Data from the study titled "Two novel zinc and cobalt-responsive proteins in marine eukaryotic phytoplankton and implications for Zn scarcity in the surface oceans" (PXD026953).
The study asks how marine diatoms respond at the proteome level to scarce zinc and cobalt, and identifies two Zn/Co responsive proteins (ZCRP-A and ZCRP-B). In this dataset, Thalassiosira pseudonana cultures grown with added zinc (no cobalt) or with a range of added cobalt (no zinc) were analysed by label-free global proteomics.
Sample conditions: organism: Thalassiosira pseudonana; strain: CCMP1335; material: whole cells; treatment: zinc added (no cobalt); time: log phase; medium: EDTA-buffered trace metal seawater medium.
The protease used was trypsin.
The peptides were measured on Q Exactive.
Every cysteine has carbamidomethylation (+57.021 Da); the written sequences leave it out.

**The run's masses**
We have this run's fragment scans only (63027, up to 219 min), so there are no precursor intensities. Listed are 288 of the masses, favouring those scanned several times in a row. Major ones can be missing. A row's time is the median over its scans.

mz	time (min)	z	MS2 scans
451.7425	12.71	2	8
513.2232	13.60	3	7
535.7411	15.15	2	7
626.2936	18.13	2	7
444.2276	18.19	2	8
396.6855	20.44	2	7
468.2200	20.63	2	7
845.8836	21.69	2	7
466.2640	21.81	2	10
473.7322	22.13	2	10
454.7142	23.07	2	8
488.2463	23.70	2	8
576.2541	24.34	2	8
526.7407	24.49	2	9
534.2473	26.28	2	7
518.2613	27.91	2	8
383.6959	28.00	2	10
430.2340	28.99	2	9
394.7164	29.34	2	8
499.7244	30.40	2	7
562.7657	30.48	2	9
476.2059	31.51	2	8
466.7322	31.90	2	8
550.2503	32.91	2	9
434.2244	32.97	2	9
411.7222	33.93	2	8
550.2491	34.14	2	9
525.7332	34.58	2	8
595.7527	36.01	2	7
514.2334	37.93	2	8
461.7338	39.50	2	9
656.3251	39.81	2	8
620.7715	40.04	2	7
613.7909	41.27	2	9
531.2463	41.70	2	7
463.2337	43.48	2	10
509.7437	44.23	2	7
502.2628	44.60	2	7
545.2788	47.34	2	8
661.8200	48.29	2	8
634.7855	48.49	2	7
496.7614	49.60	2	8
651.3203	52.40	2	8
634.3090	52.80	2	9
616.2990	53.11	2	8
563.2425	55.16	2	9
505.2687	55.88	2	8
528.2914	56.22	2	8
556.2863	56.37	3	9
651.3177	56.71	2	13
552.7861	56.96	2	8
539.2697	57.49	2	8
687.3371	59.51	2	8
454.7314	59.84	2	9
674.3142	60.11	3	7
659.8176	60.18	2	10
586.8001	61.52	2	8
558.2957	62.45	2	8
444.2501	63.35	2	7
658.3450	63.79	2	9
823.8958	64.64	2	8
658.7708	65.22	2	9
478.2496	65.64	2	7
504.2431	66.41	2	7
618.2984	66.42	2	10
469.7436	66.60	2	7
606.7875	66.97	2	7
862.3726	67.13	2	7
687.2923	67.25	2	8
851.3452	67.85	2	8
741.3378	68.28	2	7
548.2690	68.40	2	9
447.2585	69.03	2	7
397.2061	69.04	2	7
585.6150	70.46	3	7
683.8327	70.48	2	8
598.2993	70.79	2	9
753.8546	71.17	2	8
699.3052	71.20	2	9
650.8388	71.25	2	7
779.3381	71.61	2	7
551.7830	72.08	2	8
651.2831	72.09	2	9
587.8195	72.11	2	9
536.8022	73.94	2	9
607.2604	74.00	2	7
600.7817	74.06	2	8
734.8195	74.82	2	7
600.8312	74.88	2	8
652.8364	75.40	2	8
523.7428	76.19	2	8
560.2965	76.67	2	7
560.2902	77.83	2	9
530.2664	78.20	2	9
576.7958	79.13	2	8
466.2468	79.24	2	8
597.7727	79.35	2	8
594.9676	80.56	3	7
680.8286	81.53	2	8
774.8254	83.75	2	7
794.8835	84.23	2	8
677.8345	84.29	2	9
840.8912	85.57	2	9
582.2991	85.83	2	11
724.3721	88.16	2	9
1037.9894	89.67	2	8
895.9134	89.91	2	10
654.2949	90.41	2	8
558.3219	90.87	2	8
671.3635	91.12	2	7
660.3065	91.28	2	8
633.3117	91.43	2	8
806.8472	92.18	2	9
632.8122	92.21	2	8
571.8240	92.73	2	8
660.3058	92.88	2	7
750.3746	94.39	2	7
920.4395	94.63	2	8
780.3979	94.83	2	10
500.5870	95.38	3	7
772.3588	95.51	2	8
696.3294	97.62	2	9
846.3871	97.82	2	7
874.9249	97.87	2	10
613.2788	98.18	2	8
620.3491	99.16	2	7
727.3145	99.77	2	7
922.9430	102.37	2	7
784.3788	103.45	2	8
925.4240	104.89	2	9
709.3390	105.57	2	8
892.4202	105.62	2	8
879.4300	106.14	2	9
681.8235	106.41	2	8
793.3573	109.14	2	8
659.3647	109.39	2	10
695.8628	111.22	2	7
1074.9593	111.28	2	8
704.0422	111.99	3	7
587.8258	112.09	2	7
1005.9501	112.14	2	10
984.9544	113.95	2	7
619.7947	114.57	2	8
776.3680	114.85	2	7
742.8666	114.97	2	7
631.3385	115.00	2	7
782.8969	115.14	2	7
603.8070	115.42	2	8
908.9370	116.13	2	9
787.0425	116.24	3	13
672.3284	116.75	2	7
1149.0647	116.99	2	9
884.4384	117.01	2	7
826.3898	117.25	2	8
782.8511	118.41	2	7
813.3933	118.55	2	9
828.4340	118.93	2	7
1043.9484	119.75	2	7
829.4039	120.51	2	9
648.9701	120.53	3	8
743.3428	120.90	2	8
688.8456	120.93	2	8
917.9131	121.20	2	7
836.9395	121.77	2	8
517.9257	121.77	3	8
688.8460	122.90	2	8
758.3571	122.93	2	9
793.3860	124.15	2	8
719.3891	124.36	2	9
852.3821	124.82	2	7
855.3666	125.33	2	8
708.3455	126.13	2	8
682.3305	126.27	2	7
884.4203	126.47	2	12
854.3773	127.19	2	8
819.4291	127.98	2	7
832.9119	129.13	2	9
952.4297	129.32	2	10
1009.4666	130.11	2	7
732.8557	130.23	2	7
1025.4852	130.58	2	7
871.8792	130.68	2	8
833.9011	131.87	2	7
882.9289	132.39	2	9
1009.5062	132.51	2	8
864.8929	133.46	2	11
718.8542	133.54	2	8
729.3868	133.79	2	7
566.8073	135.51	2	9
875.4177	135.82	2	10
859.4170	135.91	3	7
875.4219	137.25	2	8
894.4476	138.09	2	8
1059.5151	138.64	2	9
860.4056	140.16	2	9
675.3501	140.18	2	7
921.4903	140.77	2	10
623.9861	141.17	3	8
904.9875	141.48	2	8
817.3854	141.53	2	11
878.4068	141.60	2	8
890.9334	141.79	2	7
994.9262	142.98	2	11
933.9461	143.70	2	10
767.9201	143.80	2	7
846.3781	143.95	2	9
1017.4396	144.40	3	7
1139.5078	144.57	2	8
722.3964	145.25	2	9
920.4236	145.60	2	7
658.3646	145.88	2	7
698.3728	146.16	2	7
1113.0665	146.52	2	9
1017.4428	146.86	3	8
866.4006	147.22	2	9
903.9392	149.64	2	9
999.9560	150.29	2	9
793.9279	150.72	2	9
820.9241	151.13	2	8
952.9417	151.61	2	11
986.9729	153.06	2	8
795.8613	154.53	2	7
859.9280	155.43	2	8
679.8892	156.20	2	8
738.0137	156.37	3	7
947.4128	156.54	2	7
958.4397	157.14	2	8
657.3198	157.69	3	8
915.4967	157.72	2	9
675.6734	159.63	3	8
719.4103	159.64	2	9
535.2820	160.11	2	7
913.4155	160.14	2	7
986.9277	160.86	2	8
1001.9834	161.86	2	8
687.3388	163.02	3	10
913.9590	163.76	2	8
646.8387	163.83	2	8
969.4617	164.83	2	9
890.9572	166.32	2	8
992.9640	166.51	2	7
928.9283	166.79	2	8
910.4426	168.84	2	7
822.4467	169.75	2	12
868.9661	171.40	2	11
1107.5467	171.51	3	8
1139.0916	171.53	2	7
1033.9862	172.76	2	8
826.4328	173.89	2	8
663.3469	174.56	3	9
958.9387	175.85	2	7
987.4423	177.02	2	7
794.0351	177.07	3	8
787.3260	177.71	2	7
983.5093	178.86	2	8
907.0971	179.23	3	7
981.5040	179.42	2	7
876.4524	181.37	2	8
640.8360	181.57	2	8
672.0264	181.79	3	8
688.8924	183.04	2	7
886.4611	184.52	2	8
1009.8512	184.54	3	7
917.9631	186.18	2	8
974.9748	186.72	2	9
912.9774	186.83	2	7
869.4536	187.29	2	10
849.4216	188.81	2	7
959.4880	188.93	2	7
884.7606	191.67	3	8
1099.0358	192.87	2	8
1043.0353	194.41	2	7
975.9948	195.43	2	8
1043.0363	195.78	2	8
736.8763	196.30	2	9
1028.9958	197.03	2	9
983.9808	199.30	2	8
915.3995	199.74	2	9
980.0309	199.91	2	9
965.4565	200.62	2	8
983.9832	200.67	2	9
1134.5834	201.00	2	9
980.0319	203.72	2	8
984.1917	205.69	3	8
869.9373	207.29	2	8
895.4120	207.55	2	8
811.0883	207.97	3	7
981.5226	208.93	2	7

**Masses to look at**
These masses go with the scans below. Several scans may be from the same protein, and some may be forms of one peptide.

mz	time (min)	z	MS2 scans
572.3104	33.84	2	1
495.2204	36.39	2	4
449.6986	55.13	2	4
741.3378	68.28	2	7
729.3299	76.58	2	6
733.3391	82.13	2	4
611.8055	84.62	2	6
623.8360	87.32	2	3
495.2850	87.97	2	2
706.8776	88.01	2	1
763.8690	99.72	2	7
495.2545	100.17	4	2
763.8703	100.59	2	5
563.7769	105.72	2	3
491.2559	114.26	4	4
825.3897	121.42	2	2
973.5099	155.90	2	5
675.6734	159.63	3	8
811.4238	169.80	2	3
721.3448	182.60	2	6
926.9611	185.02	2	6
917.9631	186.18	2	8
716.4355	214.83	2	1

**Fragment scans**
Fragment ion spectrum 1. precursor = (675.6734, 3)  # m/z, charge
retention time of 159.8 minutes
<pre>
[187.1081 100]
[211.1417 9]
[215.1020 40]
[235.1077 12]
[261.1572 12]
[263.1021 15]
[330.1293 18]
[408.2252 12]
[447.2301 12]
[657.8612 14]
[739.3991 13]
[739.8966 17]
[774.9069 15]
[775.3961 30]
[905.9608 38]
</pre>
Interpreted peaks: 187.11 a(2), 215.10 b(2), 235.11 int. AY, 261.16 y(2), 263.10 int. DF, 330.13 b(3), 408.23 y(3), 657.86 y(11)^2, 739.40 y(12)^2, 739.90 y(12)^2 13C, 774.91 y(13)^2, 905.96 y(15)^2
Putative IDs:
* DVDFAYPTRPDNLIFNK (prob. 90%)

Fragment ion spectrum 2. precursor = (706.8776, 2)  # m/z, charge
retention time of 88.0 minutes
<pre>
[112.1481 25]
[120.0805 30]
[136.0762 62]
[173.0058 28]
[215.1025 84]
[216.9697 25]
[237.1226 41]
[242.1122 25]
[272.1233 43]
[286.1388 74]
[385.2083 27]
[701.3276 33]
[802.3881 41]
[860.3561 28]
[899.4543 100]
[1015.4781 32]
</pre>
Interpreted peaks: 272.12 b(3), 286.14 int. TSP, 385.21 b(4), 701.33 y(7), 802.39 y(8)
Putative IDs:
* AAEILLTSPNGGNR (prob. 90%)

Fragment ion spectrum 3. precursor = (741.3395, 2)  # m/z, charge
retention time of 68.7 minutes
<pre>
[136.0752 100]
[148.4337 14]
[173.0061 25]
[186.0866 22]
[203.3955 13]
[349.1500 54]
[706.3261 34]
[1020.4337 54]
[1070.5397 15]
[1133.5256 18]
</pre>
Interpreted peaks: 136.08 imm Y, 186.09 b(2), 349.15 b(3), 706.33 y(6), 1020.43 y(9), 1133.53 y(10)
Putative IDs:
* NAYLAENPEM[+15.9949]ASR (prob. 90%)

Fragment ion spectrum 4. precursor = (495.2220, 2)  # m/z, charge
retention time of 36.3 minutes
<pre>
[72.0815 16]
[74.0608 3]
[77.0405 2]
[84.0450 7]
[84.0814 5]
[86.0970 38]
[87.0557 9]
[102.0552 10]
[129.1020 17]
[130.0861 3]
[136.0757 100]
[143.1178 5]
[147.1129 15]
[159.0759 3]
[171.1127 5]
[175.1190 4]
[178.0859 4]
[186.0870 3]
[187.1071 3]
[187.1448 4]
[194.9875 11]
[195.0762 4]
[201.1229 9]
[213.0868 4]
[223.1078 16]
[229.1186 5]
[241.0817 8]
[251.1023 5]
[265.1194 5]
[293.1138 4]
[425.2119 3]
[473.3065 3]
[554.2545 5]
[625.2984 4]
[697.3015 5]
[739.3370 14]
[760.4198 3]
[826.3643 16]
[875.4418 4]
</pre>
Interpreted peaks: 84.05 imm E-H2O, 87.06 imm N, 102.06 imm E, 136.08 imm Y, 175.12 y(1), 186.09 int. NA, 223.11 a(2), 251.10 b(2), 425.21 y(3), 554.25 y(4), 625.30 y(5), 739.34 y(6), 826.36 y(7)
Putative IDs:
* YSNAESYR (prob. 99%)

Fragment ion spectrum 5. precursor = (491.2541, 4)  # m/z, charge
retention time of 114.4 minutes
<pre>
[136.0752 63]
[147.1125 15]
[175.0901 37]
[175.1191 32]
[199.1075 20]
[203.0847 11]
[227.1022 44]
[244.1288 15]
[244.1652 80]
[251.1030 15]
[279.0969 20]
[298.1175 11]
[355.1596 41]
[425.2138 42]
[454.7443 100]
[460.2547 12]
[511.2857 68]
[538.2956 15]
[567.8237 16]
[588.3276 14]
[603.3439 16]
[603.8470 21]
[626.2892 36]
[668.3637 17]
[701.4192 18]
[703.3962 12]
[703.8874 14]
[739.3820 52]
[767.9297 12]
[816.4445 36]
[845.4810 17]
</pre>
Interpreted peaks: 175.09 a(2), 175.12 y(1), 203.08 b(2), 355.16 int. PEQ, 454.74 y(8)^2, 511.29 y(9)^2, 567.82 y(10)^2, 603.34 y(11)^2, 603.85 y(11)^2 13C
Putative IDs:
* MAPEQAEAIISAAHRPNR (prob. 90%)

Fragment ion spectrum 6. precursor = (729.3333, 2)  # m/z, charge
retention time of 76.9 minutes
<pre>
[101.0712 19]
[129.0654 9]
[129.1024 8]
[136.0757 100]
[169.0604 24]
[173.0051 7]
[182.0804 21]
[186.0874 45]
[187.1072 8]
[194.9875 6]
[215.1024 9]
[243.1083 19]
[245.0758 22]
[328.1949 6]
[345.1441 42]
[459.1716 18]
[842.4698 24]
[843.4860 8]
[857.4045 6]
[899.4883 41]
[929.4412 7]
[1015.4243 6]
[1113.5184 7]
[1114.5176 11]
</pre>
Interpreted peaks: 101.07 imm Q, 136.08 imm Y, 169.06 b(2)-NH3, 182.08 y(1), 186.09 b(2), 243.11 b(3), 345.14 y(2), 857.40 b(8), 1113.52 b(10)
Putative IDs:
* GQGLDKEEQQYY (prob. 90%)

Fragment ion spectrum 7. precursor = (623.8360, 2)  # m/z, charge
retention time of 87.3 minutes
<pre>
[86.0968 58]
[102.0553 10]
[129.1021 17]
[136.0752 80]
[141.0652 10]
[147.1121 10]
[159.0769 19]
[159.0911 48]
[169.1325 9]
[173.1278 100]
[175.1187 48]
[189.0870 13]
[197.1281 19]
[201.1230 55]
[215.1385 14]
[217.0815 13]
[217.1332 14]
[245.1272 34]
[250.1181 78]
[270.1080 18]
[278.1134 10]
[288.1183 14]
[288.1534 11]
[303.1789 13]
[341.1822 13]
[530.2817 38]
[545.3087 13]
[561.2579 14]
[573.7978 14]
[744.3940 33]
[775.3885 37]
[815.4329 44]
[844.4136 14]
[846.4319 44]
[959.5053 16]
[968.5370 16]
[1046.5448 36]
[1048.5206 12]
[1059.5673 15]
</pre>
Interpreted peaks: 86.10 imm L/I, 102.06 imm E, 173.13 a(2), 175.12 y(1), 201.12 b(2), 288.15 b(3), 303.18 y(2), 341.18 b(4)-H2O, 561.26 y(4), 775.39 y(6), 959.51 y(8), 1046.54 y(9)
Putative IDs:
* TVSALTLEEQR (prob. 90%)

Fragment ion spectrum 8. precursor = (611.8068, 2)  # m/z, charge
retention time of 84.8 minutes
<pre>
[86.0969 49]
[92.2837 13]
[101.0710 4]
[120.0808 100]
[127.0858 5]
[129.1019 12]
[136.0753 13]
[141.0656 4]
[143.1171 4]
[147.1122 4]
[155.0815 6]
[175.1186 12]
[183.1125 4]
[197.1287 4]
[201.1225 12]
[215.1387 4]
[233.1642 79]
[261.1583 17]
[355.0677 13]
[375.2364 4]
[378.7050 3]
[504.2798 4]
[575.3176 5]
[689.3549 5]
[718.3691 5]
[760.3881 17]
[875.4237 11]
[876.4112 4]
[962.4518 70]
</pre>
Interpreted peaks: 86.10 imm L/I, 120.08 imm F, 175.12 y(1), 183.11 int. LS-H2O, 201.12 int. LS, 233.16 a(2), 261.16 b(2), 375.24 y(3), 504.28 y(4), 575.32 y(5), 689.35 y(6), 760.39 y(7), 875.42 y(8), 962.45 y(9)
Putative IDs:
* FLSDANAELSR (prob. 99%)

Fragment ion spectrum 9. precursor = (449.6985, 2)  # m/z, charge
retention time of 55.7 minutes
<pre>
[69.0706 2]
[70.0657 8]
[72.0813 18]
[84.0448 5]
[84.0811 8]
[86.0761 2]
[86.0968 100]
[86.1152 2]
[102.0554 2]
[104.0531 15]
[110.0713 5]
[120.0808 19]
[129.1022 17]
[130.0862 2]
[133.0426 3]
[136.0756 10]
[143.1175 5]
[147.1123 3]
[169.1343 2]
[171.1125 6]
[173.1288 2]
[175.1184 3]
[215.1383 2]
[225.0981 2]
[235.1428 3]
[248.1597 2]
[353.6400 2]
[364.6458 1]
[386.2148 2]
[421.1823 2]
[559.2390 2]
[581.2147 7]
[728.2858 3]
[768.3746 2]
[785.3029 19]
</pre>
Interpreted peaks: 84.08 imm K-NH3, 86.10 imm L/I, 120.08 imm F, 129.10 y(1)-H2O, 130.09 y(1)-NH3, 133.04 imm C(cam), 143.12 a(2), 147.11 y(1), 171.11 b(2), 364.65 y(5)^2, 421.18 y(3), 581.21 y(4), 728.29 y(5), 785.30 y(6)
Putative IDs:
* IGFCCNK (prob. 99%)

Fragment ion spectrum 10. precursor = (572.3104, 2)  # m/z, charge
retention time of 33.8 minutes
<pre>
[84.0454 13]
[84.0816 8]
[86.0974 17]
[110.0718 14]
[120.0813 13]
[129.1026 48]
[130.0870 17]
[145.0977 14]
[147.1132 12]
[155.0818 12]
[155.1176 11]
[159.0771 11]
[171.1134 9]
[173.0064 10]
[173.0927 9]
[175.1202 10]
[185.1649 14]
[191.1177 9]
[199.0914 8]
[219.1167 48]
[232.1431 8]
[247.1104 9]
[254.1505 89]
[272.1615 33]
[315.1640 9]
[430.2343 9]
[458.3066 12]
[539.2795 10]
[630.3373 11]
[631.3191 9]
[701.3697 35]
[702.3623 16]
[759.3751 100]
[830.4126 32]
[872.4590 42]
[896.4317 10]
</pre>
Interpreted peaks: 84.05 imm Q-NH3, 84.08 imm K-NH3, 86.10 imm L/I, 129.10 y(1)-H2O, 130.09 y(1)-NH3, 145.10 a(2), 147.11 y(1), 155.08 b(2)-H2O, 171.11 int. IG, 173.09 b(2), 254.15 b(3)-H2O, 272.16 b(3), 631.32 y(6), 702.36 y(7), 759.38 y(8), 872.46 y(9)
Putative IDs:
* ATVIGANNQAGK (prob. 99%)

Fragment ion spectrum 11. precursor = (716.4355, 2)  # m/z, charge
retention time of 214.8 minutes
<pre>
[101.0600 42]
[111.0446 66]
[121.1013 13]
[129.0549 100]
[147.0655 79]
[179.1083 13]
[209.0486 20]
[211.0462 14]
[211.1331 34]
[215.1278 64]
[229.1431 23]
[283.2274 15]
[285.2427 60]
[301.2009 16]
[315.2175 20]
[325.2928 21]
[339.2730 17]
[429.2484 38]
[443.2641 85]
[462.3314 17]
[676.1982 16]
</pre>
Interpreted peaks: 429.25 y(4)
Putative IDs:
* LIDVALKHLPNAK (prob. 50%)
* something else (prob. 50%)

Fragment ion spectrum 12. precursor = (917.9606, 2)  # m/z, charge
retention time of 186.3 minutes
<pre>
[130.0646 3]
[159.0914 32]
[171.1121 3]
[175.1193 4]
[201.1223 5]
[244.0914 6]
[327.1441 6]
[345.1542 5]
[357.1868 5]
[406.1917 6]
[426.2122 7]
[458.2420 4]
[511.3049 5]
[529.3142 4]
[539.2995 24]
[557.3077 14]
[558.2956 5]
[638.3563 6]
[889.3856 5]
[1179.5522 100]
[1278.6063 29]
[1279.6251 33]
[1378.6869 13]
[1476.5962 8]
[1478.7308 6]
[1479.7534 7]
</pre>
Interpreted peaks: 159.09 imm W, 171.11 b(2), 201.12 int. TV, 244.09 int. ADG, 327.14 int. GWT-H2O, 345.15 int. GWT, 357.19 b(3), 406.19 y(4), 458.24 b(4), 529.31 a(5), 539.30 b(5)-H2O, 557.31 b(5), 638.36 b(6)-H2O, 1179.55 y(11), 1278.61 y(12), 1478.73 y(14)
Putative IDs:
* LGWTVVPDELTFADGSK (prob. 90%)

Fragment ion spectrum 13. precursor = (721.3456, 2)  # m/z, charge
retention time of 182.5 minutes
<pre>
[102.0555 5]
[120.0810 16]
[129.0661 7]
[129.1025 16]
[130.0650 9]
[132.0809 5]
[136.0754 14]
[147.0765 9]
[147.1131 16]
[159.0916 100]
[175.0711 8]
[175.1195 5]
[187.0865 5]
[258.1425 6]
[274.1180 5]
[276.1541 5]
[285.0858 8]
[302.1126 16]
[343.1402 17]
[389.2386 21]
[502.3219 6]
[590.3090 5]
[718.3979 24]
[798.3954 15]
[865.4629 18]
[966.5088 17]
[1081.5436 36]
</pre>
Interpreted peaks: 102.06 imm E, 120.08 imm F, 129.10 y(1)-H2O, 147.08 a(2), 147.11 y(1), 159.09 imm W, 175.07 b(2), 258.14 y(2)-H2O, 274.12 int. SW, 276.15 y(2), 302.11 int. WD, 343.14 b(3)-H2O, 389.24 y(3), 502.32 y(4), 718.40 y(6), 865.46 y(7), 966.51 y(8), 1081.54 y(9)
Putative IDs:
* SSWDTFSEILEK (prob. 99%)

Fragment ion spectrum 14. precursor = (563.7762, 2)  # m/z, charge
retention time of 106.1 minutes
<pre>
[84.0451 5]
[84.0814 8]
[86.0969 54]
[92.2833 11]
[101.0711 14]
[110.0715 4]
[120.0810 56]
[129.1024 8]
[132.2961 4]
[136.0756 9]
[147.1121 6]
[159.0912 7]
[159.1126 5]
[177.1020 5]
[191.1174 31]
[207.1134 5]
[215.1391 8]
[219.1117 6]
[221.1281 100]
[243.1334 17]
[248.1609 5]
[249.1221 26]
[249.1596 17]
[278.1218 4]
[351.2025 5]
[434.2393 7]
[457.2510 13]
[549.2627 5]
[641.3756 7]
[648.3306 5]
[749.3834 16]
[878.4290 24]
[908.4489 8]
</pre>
Interpreted peaks: 84.05 imm E-H2O, 84.08 imm K-NH3, 120.08 imm F, 129.10 y(1)-H2O, 147.11 y(1), 159.09 imm W, 221.13 a(2), 248.16 y(2), 249.12 b(2), 434.24 y(3), 549.26 y(4), 648.33 y(5), 749.38 y(6), 878.43 y(7)
Putative IDs:
* TFETVDWTK (prob. 99%)

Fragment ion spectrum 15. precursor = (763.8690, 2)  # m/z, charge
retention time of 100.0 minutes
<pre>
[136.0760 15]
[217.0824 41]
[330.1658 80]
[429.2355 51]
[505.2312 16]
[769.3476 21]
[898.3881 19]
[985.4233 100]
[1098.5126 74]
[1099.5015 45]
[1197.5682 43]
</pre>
Interpreted peaks: 136.08 imm Y, 217.08 b(2), 330.17 b(3), 429.24 b(4), 505.23 y(5), 769.35 y(7), 898.39 y(8), 985.42 y(9), 1098.51 y(10), 1197.57 y(11)
Putative IDs:
* TDIVLSETYGEGSR (prob. 99%)

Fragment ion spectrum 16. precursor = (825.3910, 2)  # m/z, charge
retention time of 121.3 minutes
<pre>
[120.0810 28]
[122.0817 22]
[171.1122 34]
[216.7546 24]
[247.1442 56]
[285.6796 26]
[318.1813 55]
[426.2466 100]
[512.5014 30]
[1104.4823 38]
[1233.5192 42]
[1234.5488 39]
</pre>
Interpreted peaks: 120.08 imm F, 171.11 int. AV, 247.14 b(2), 318.18 b(3), 426.25 y(4)
Putative IDs:
* VFAVEYDDGIDGPPR (prob. 90%)

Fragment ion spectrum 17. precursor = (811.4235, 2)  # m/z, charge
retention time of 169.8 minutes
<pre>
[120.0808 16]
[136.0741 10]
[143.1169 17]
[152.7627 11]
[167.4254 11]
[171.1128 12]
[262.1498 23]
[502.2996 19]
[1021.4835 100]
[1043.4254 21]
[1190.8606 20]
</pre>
Interpreted peaks: 120.08 imm F, 143.12 a(2), 171.11 b(2), 502.30 b(5), 1021.48 y(10)
Putative IDs:
* VALFAVPGAFTPGCSK (prob. 60%)
* something else (prob. 40%)

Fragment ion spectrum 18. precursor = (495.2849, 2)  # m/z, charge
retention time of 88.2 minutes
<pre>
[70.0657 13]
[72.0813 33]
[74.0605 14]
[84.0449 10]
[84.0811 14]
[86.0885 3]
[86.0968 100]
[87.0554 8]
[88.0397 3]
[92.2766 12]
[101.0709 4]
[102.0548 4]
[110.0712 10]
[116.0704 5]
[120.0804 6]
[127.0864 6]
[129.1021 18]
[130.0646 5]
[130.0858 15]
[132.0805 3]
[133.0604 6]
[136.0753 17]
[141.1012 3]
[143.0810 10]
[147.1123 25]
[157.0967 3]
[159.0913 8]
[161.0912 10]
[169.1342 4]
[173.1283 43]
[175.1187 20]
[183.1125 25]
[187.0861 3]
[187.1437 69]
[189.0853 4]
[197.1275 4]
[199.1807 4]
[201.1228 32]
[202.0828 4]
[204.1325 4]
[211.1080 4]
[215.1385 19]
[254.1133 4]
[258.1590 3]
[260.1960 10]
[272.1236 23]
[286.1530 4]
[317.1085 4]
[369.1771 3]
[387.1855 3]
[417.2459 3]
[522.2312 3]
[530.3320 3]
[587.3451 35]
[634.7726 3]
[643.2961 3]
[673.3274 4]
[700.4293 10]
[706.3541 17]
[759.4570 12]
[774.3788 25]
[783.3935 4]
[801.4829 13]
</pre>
Interpreted peaks: 74.06 imm T, 84.04 imm E-H2O, 86.10 imm L/I, 102.05 imm E, 161.09 a(2), 175.12 y(1), 189.09 b(2), 272.12 b(3)-H2O, 286.15 y(2)-H2O, 417.25 y(3), 530.33 y(4), 587.35 y(5), 700.43 y(6), 801.48 y(7)
Putative IDs:
* STTIGLIER (prob. 99%)

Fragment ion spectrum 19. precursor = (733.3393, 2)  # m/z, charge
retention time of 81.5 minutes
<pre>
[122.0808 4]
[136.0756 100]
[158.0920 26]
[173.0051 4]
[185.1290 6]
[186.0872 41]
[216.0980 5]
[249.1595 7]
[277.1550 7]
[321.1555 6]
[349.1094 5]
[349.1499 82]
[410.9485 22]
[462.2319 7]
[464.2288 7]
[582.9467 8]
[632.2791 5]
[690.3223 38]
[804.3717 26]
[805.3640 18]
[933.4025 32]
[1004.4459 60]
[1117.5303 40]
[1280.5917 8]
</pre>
Against scan 3, this peptide measures about 16.00 Da lighter. Shared peaks include scan 3's b(2) and b(3). Shifted by that mass: that scan's y(6) to 690.32, y(9) to 1004.45, y(10) to 1117.53.
Interpreted peaks: 136.08 imm Y, 158.09 a(2), 185.13 int. LA, 186.09 b(2), 249.16 int. YL-CO, 277.16 int. YL, 321.16 a(3), 349.15 b(3), 462.23 b(4), 464.23 y(4), 690.32 y(6), 804.37 y(7), 933.40 y(8), 1004.45 y(9), 1117.53 y(10), 1280.59 y(11)
Putative IDs:
* NAYLAENPEMASR (prob. 99%)

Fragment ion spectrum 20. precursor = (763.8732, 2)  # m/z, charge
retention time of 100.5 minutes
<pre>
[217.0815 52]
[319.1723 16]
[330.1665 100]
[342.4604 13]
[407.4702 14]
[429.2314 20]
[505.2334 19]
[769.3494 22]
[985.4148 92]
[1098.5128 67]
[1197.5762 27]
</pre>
The same precursor as scan 15 and at about the same time. The peaks in common include that scan's b(2), b(3), b(4), y(5), y(7), y(9), y(10) and y(11).
Interpreted peaks: 217.08 b(2), 319.17 y(3), 330.17 b(3), 429.23 b(4), 505.23 y(5), 769.35 y(7), 985.41 y(9), 1098.51 y(10), 1197.58 y(11)
Putative IDs:
* TDIVLSETYGEGSR (prob. 99%)

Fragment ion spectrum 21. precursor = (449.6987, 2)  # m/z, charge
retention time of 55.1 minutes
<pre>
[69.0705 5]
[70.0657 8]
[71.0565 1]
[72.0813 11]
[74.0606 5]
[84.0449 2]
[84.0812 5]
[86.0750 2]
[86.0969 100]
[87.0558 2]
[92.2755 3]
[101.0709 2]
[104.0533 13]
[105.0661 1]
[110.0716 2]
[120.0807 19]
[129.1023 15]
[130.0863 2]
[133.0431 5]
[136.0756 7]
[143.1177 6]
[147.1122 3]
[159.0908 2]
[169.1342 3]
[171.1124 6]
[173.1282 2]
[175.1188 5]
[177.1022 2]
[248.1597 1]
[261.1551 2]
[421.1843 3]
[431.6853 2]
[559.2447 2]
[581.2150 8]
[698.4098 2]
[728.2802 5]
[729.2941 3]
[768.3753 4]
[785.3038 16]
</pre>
The same precursor as scan 9. Shared peaks include that scan's b(2), y(1), y(3), y(4), y(5) and y(6).
Interpreted peaks: 84.08 imm K-NH3, 86.10 imm L/I, 87.06 imm N, 120.08 imm F, 129.10 y(1)-H2O, 130.09 y(1)-NH3, 133.04 imm C(cam), 143.12 a(2), 147.11 y(1), 171.11 b(2), 261.16 y(2), 421.18 y(3), 581.22 y(4), 728.28 y(5), 785.30 y(6)
Putative IDs:
* IGFCCNK (prob. 99%)

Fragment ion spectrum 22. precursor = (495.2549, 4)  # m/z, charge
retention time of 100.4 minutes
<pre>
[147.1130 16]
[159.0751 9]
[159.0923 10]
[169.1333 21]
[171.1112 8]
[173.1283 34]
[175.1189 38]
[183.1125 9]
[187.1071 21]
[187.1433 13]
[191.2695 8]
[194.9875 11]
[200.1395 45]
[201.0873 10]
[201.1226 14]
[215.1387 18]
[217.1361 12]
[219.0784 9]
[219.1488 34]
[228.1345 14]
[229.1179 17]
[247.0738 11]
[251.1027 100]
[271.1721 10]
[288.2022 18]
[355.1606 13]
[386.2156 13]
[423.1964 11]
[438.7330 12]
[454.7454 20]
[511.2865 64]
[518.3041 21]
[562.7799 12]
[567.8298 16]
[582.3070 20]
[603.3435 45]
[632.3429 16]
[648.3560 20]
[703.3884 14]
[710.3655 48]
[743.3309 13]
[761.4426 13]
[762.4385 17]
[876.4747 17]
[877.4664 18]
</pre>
Compared with scan 5, the neutral mass is about 16.00 Da heavier. Shared peaks include scan 5's y(1), y(8)^2, y(9)^2, y(10)^2 and y(11)^2.
Interpreted peaks: 175.12 y(1), 219.08 b(2), 355.16 int. PEQ, 386.22 y(3), 454.75 y(8)^2, 511.29 y(9)^2, 567.83 y(10)^2, 603.34 y(11)^2, 703.39 y(13)^2
Putative IDs:
* M[+15.9949]APEQAEAIISAAHRPNR (prob. 90%)

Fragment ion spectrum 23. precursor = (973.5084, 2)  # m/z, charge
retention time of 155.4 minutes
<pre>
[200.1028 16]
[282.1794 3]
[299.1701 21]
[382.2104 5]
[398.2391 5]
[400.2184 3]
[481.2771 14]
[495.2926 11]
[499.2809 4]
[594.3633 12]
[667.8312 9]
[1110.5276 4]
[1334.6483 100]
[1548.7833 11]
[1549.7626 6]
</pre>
Interpreted peaks: 200.10 b(2), 299.17 b(3), 398.24 b(4), 481.28 b(5)-H2O, 499.28 b(5), 594.36 b(6)-H2O, 667.83 y(14)^2, 1334.65 y(14), 1548.78 y(16)
Putative IDs:
* AQVVTIPGAGFGPGGEGYLR (prob. 90%)

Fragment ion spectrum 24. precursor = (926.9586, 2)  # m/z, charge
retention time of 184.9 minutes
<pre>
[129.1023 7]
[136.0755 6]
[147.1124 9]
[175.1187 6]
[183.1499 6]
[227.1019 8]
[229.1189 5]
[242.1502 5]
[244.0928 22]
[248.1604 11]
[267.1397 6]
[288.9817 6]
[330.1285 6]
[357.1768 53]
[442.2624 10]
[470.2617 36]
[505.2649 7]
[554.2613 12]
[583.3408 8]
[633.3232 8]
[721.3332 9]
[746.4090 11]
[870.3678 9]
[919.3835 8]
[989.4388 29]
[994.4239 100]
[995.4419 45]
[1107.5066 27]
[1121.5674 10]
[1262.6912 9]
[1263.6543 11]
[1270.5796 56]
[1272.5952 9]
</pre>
Interpreted peaks: 136.08 imm Y, 175.12 y(1), 229.12 b(2), 242.15 int. QL, 244.09 int. DQ, 357.18 b(3), 470.26 b(4), 554.26 y(4), 583.34 b(5), 746.41 b(6), 994.42 y(8), 1107.51 y(9), 1270.58 y(10)
Putative IDs:
* LDQLIYIPMPDYESR (prob. 85%)
* something else (prob. 15%)

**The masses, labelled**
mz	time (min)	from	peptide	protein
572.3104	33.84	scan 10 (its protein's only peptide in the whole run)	ATVIGANNQAGK	PSA4 (rests on one peptide)
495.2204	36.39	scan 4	YSNAESYR	Uncharacterized protein (B8BS85)
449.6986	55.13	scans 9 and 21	IGFCCNK	Uncharacterized protein (B8C4Q7)
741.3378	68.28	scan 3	NAYLAENPEM[+15.9949]ASR	Aspartate aminotransferase (B8BT02)
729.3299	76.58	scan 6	GQGLDKEEQQYY	Uncharacterized protein (B8C0D9)
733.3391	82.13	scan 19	NAYLAENPEMASR	Aspartate aminotransferase (B8BT02)
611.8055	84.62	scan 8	FLSDANAELSR	Thioredoxin domain-containing protein (B8C6V9)
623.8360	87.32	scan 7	TVSALTLEEQR	ABC transporter (B8BWG8)
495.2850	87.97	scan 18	STTIGLIER	ABC transporter (B8BWG8)
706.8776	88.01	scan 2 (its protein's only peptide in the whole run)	AAEILLTSPNGGNR	Phenylalanine--tRNA ligase beta subunit (B8BYM8) (rests on one peptide)
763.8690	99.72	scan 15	TDIVLSETYGEGSR	Uncharacterized protein (B8C0D9)
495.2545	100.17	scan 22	M[+15.9949]APEQAEAIISAAHRPNR	Uncharacterized protein (B8C0D9)
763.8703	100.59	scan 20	TDIVLSETYGEGSR	Uncharacterized protein (B8C0D9)
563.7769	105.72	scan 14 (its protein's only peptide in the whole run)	TFETVDWTK	Uncharacterized protein (B8BX68) (rests on one peptide)
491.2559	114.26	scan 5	MAPEQAEAIISAAHRPNR	Uncharacterized protein (B8C0D9)
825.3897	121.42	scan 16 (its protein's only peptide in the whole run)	VFAVEYDDGIDGPPR	PPM-type phosphatase domain-containing protein (B8BV57) (rests on one peptide)
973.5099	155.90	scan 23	AQVVTIPGAGFGPGGEGYLR	Aspartate aminotransferase (B8BT02)
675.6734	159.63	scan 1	DVDFAYPTRPDNLIFNK	ABC transporter (B8BWG8)
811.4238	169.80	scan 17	VALFAVPGAFTPGCSK (uncertain)	Thioredoxin domain-containing protein (B8C6V9), if the peptide is right
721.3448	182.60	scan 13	SSWDTFSEILEK	Aspartate aminotransferase (B8BT02)
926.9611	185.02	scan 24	LDQLIYIPMPDYESR	-
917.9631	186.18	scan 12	LGWTVVPDELTFADGSK	Aspartate aminotransferase (B8BT02)
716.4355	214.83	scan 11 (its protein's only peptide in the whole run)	LIDVALKHLPNAK (uncertain)	Protein arginine methyltransferase NDUFAF7 (B7G9I1), if the peptide is right (rests on one peptide)

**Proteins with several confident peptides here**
- Scans 1, 7 and 18: 3 peptides of ABC transporter (THAPSDRAFT_22016, B8BWG8, Thalassiosira pseudonana). These scans cover residues 524-540, 562-570 and 1335-1345 of its 1460 residues.
- Scans 3, 12, 13, 19 and 23: 4 peptides of Aspartate aminotransferase (THAPSDRAFT_31394, B8BT02, Thalassiosira pseudonana). These scans cover residues 27-39, 261-277 and 356-387 of its 409 residues.
- Scans 5, 6, 15, 20 and 22: 3 peptides of Uncharacterized protein (THAPSDRAFT_4820, B8C0D9, Thalassiosira pseudonana). These scans cover residues 53-66, 251-268 and 397-408 of its 408 residues.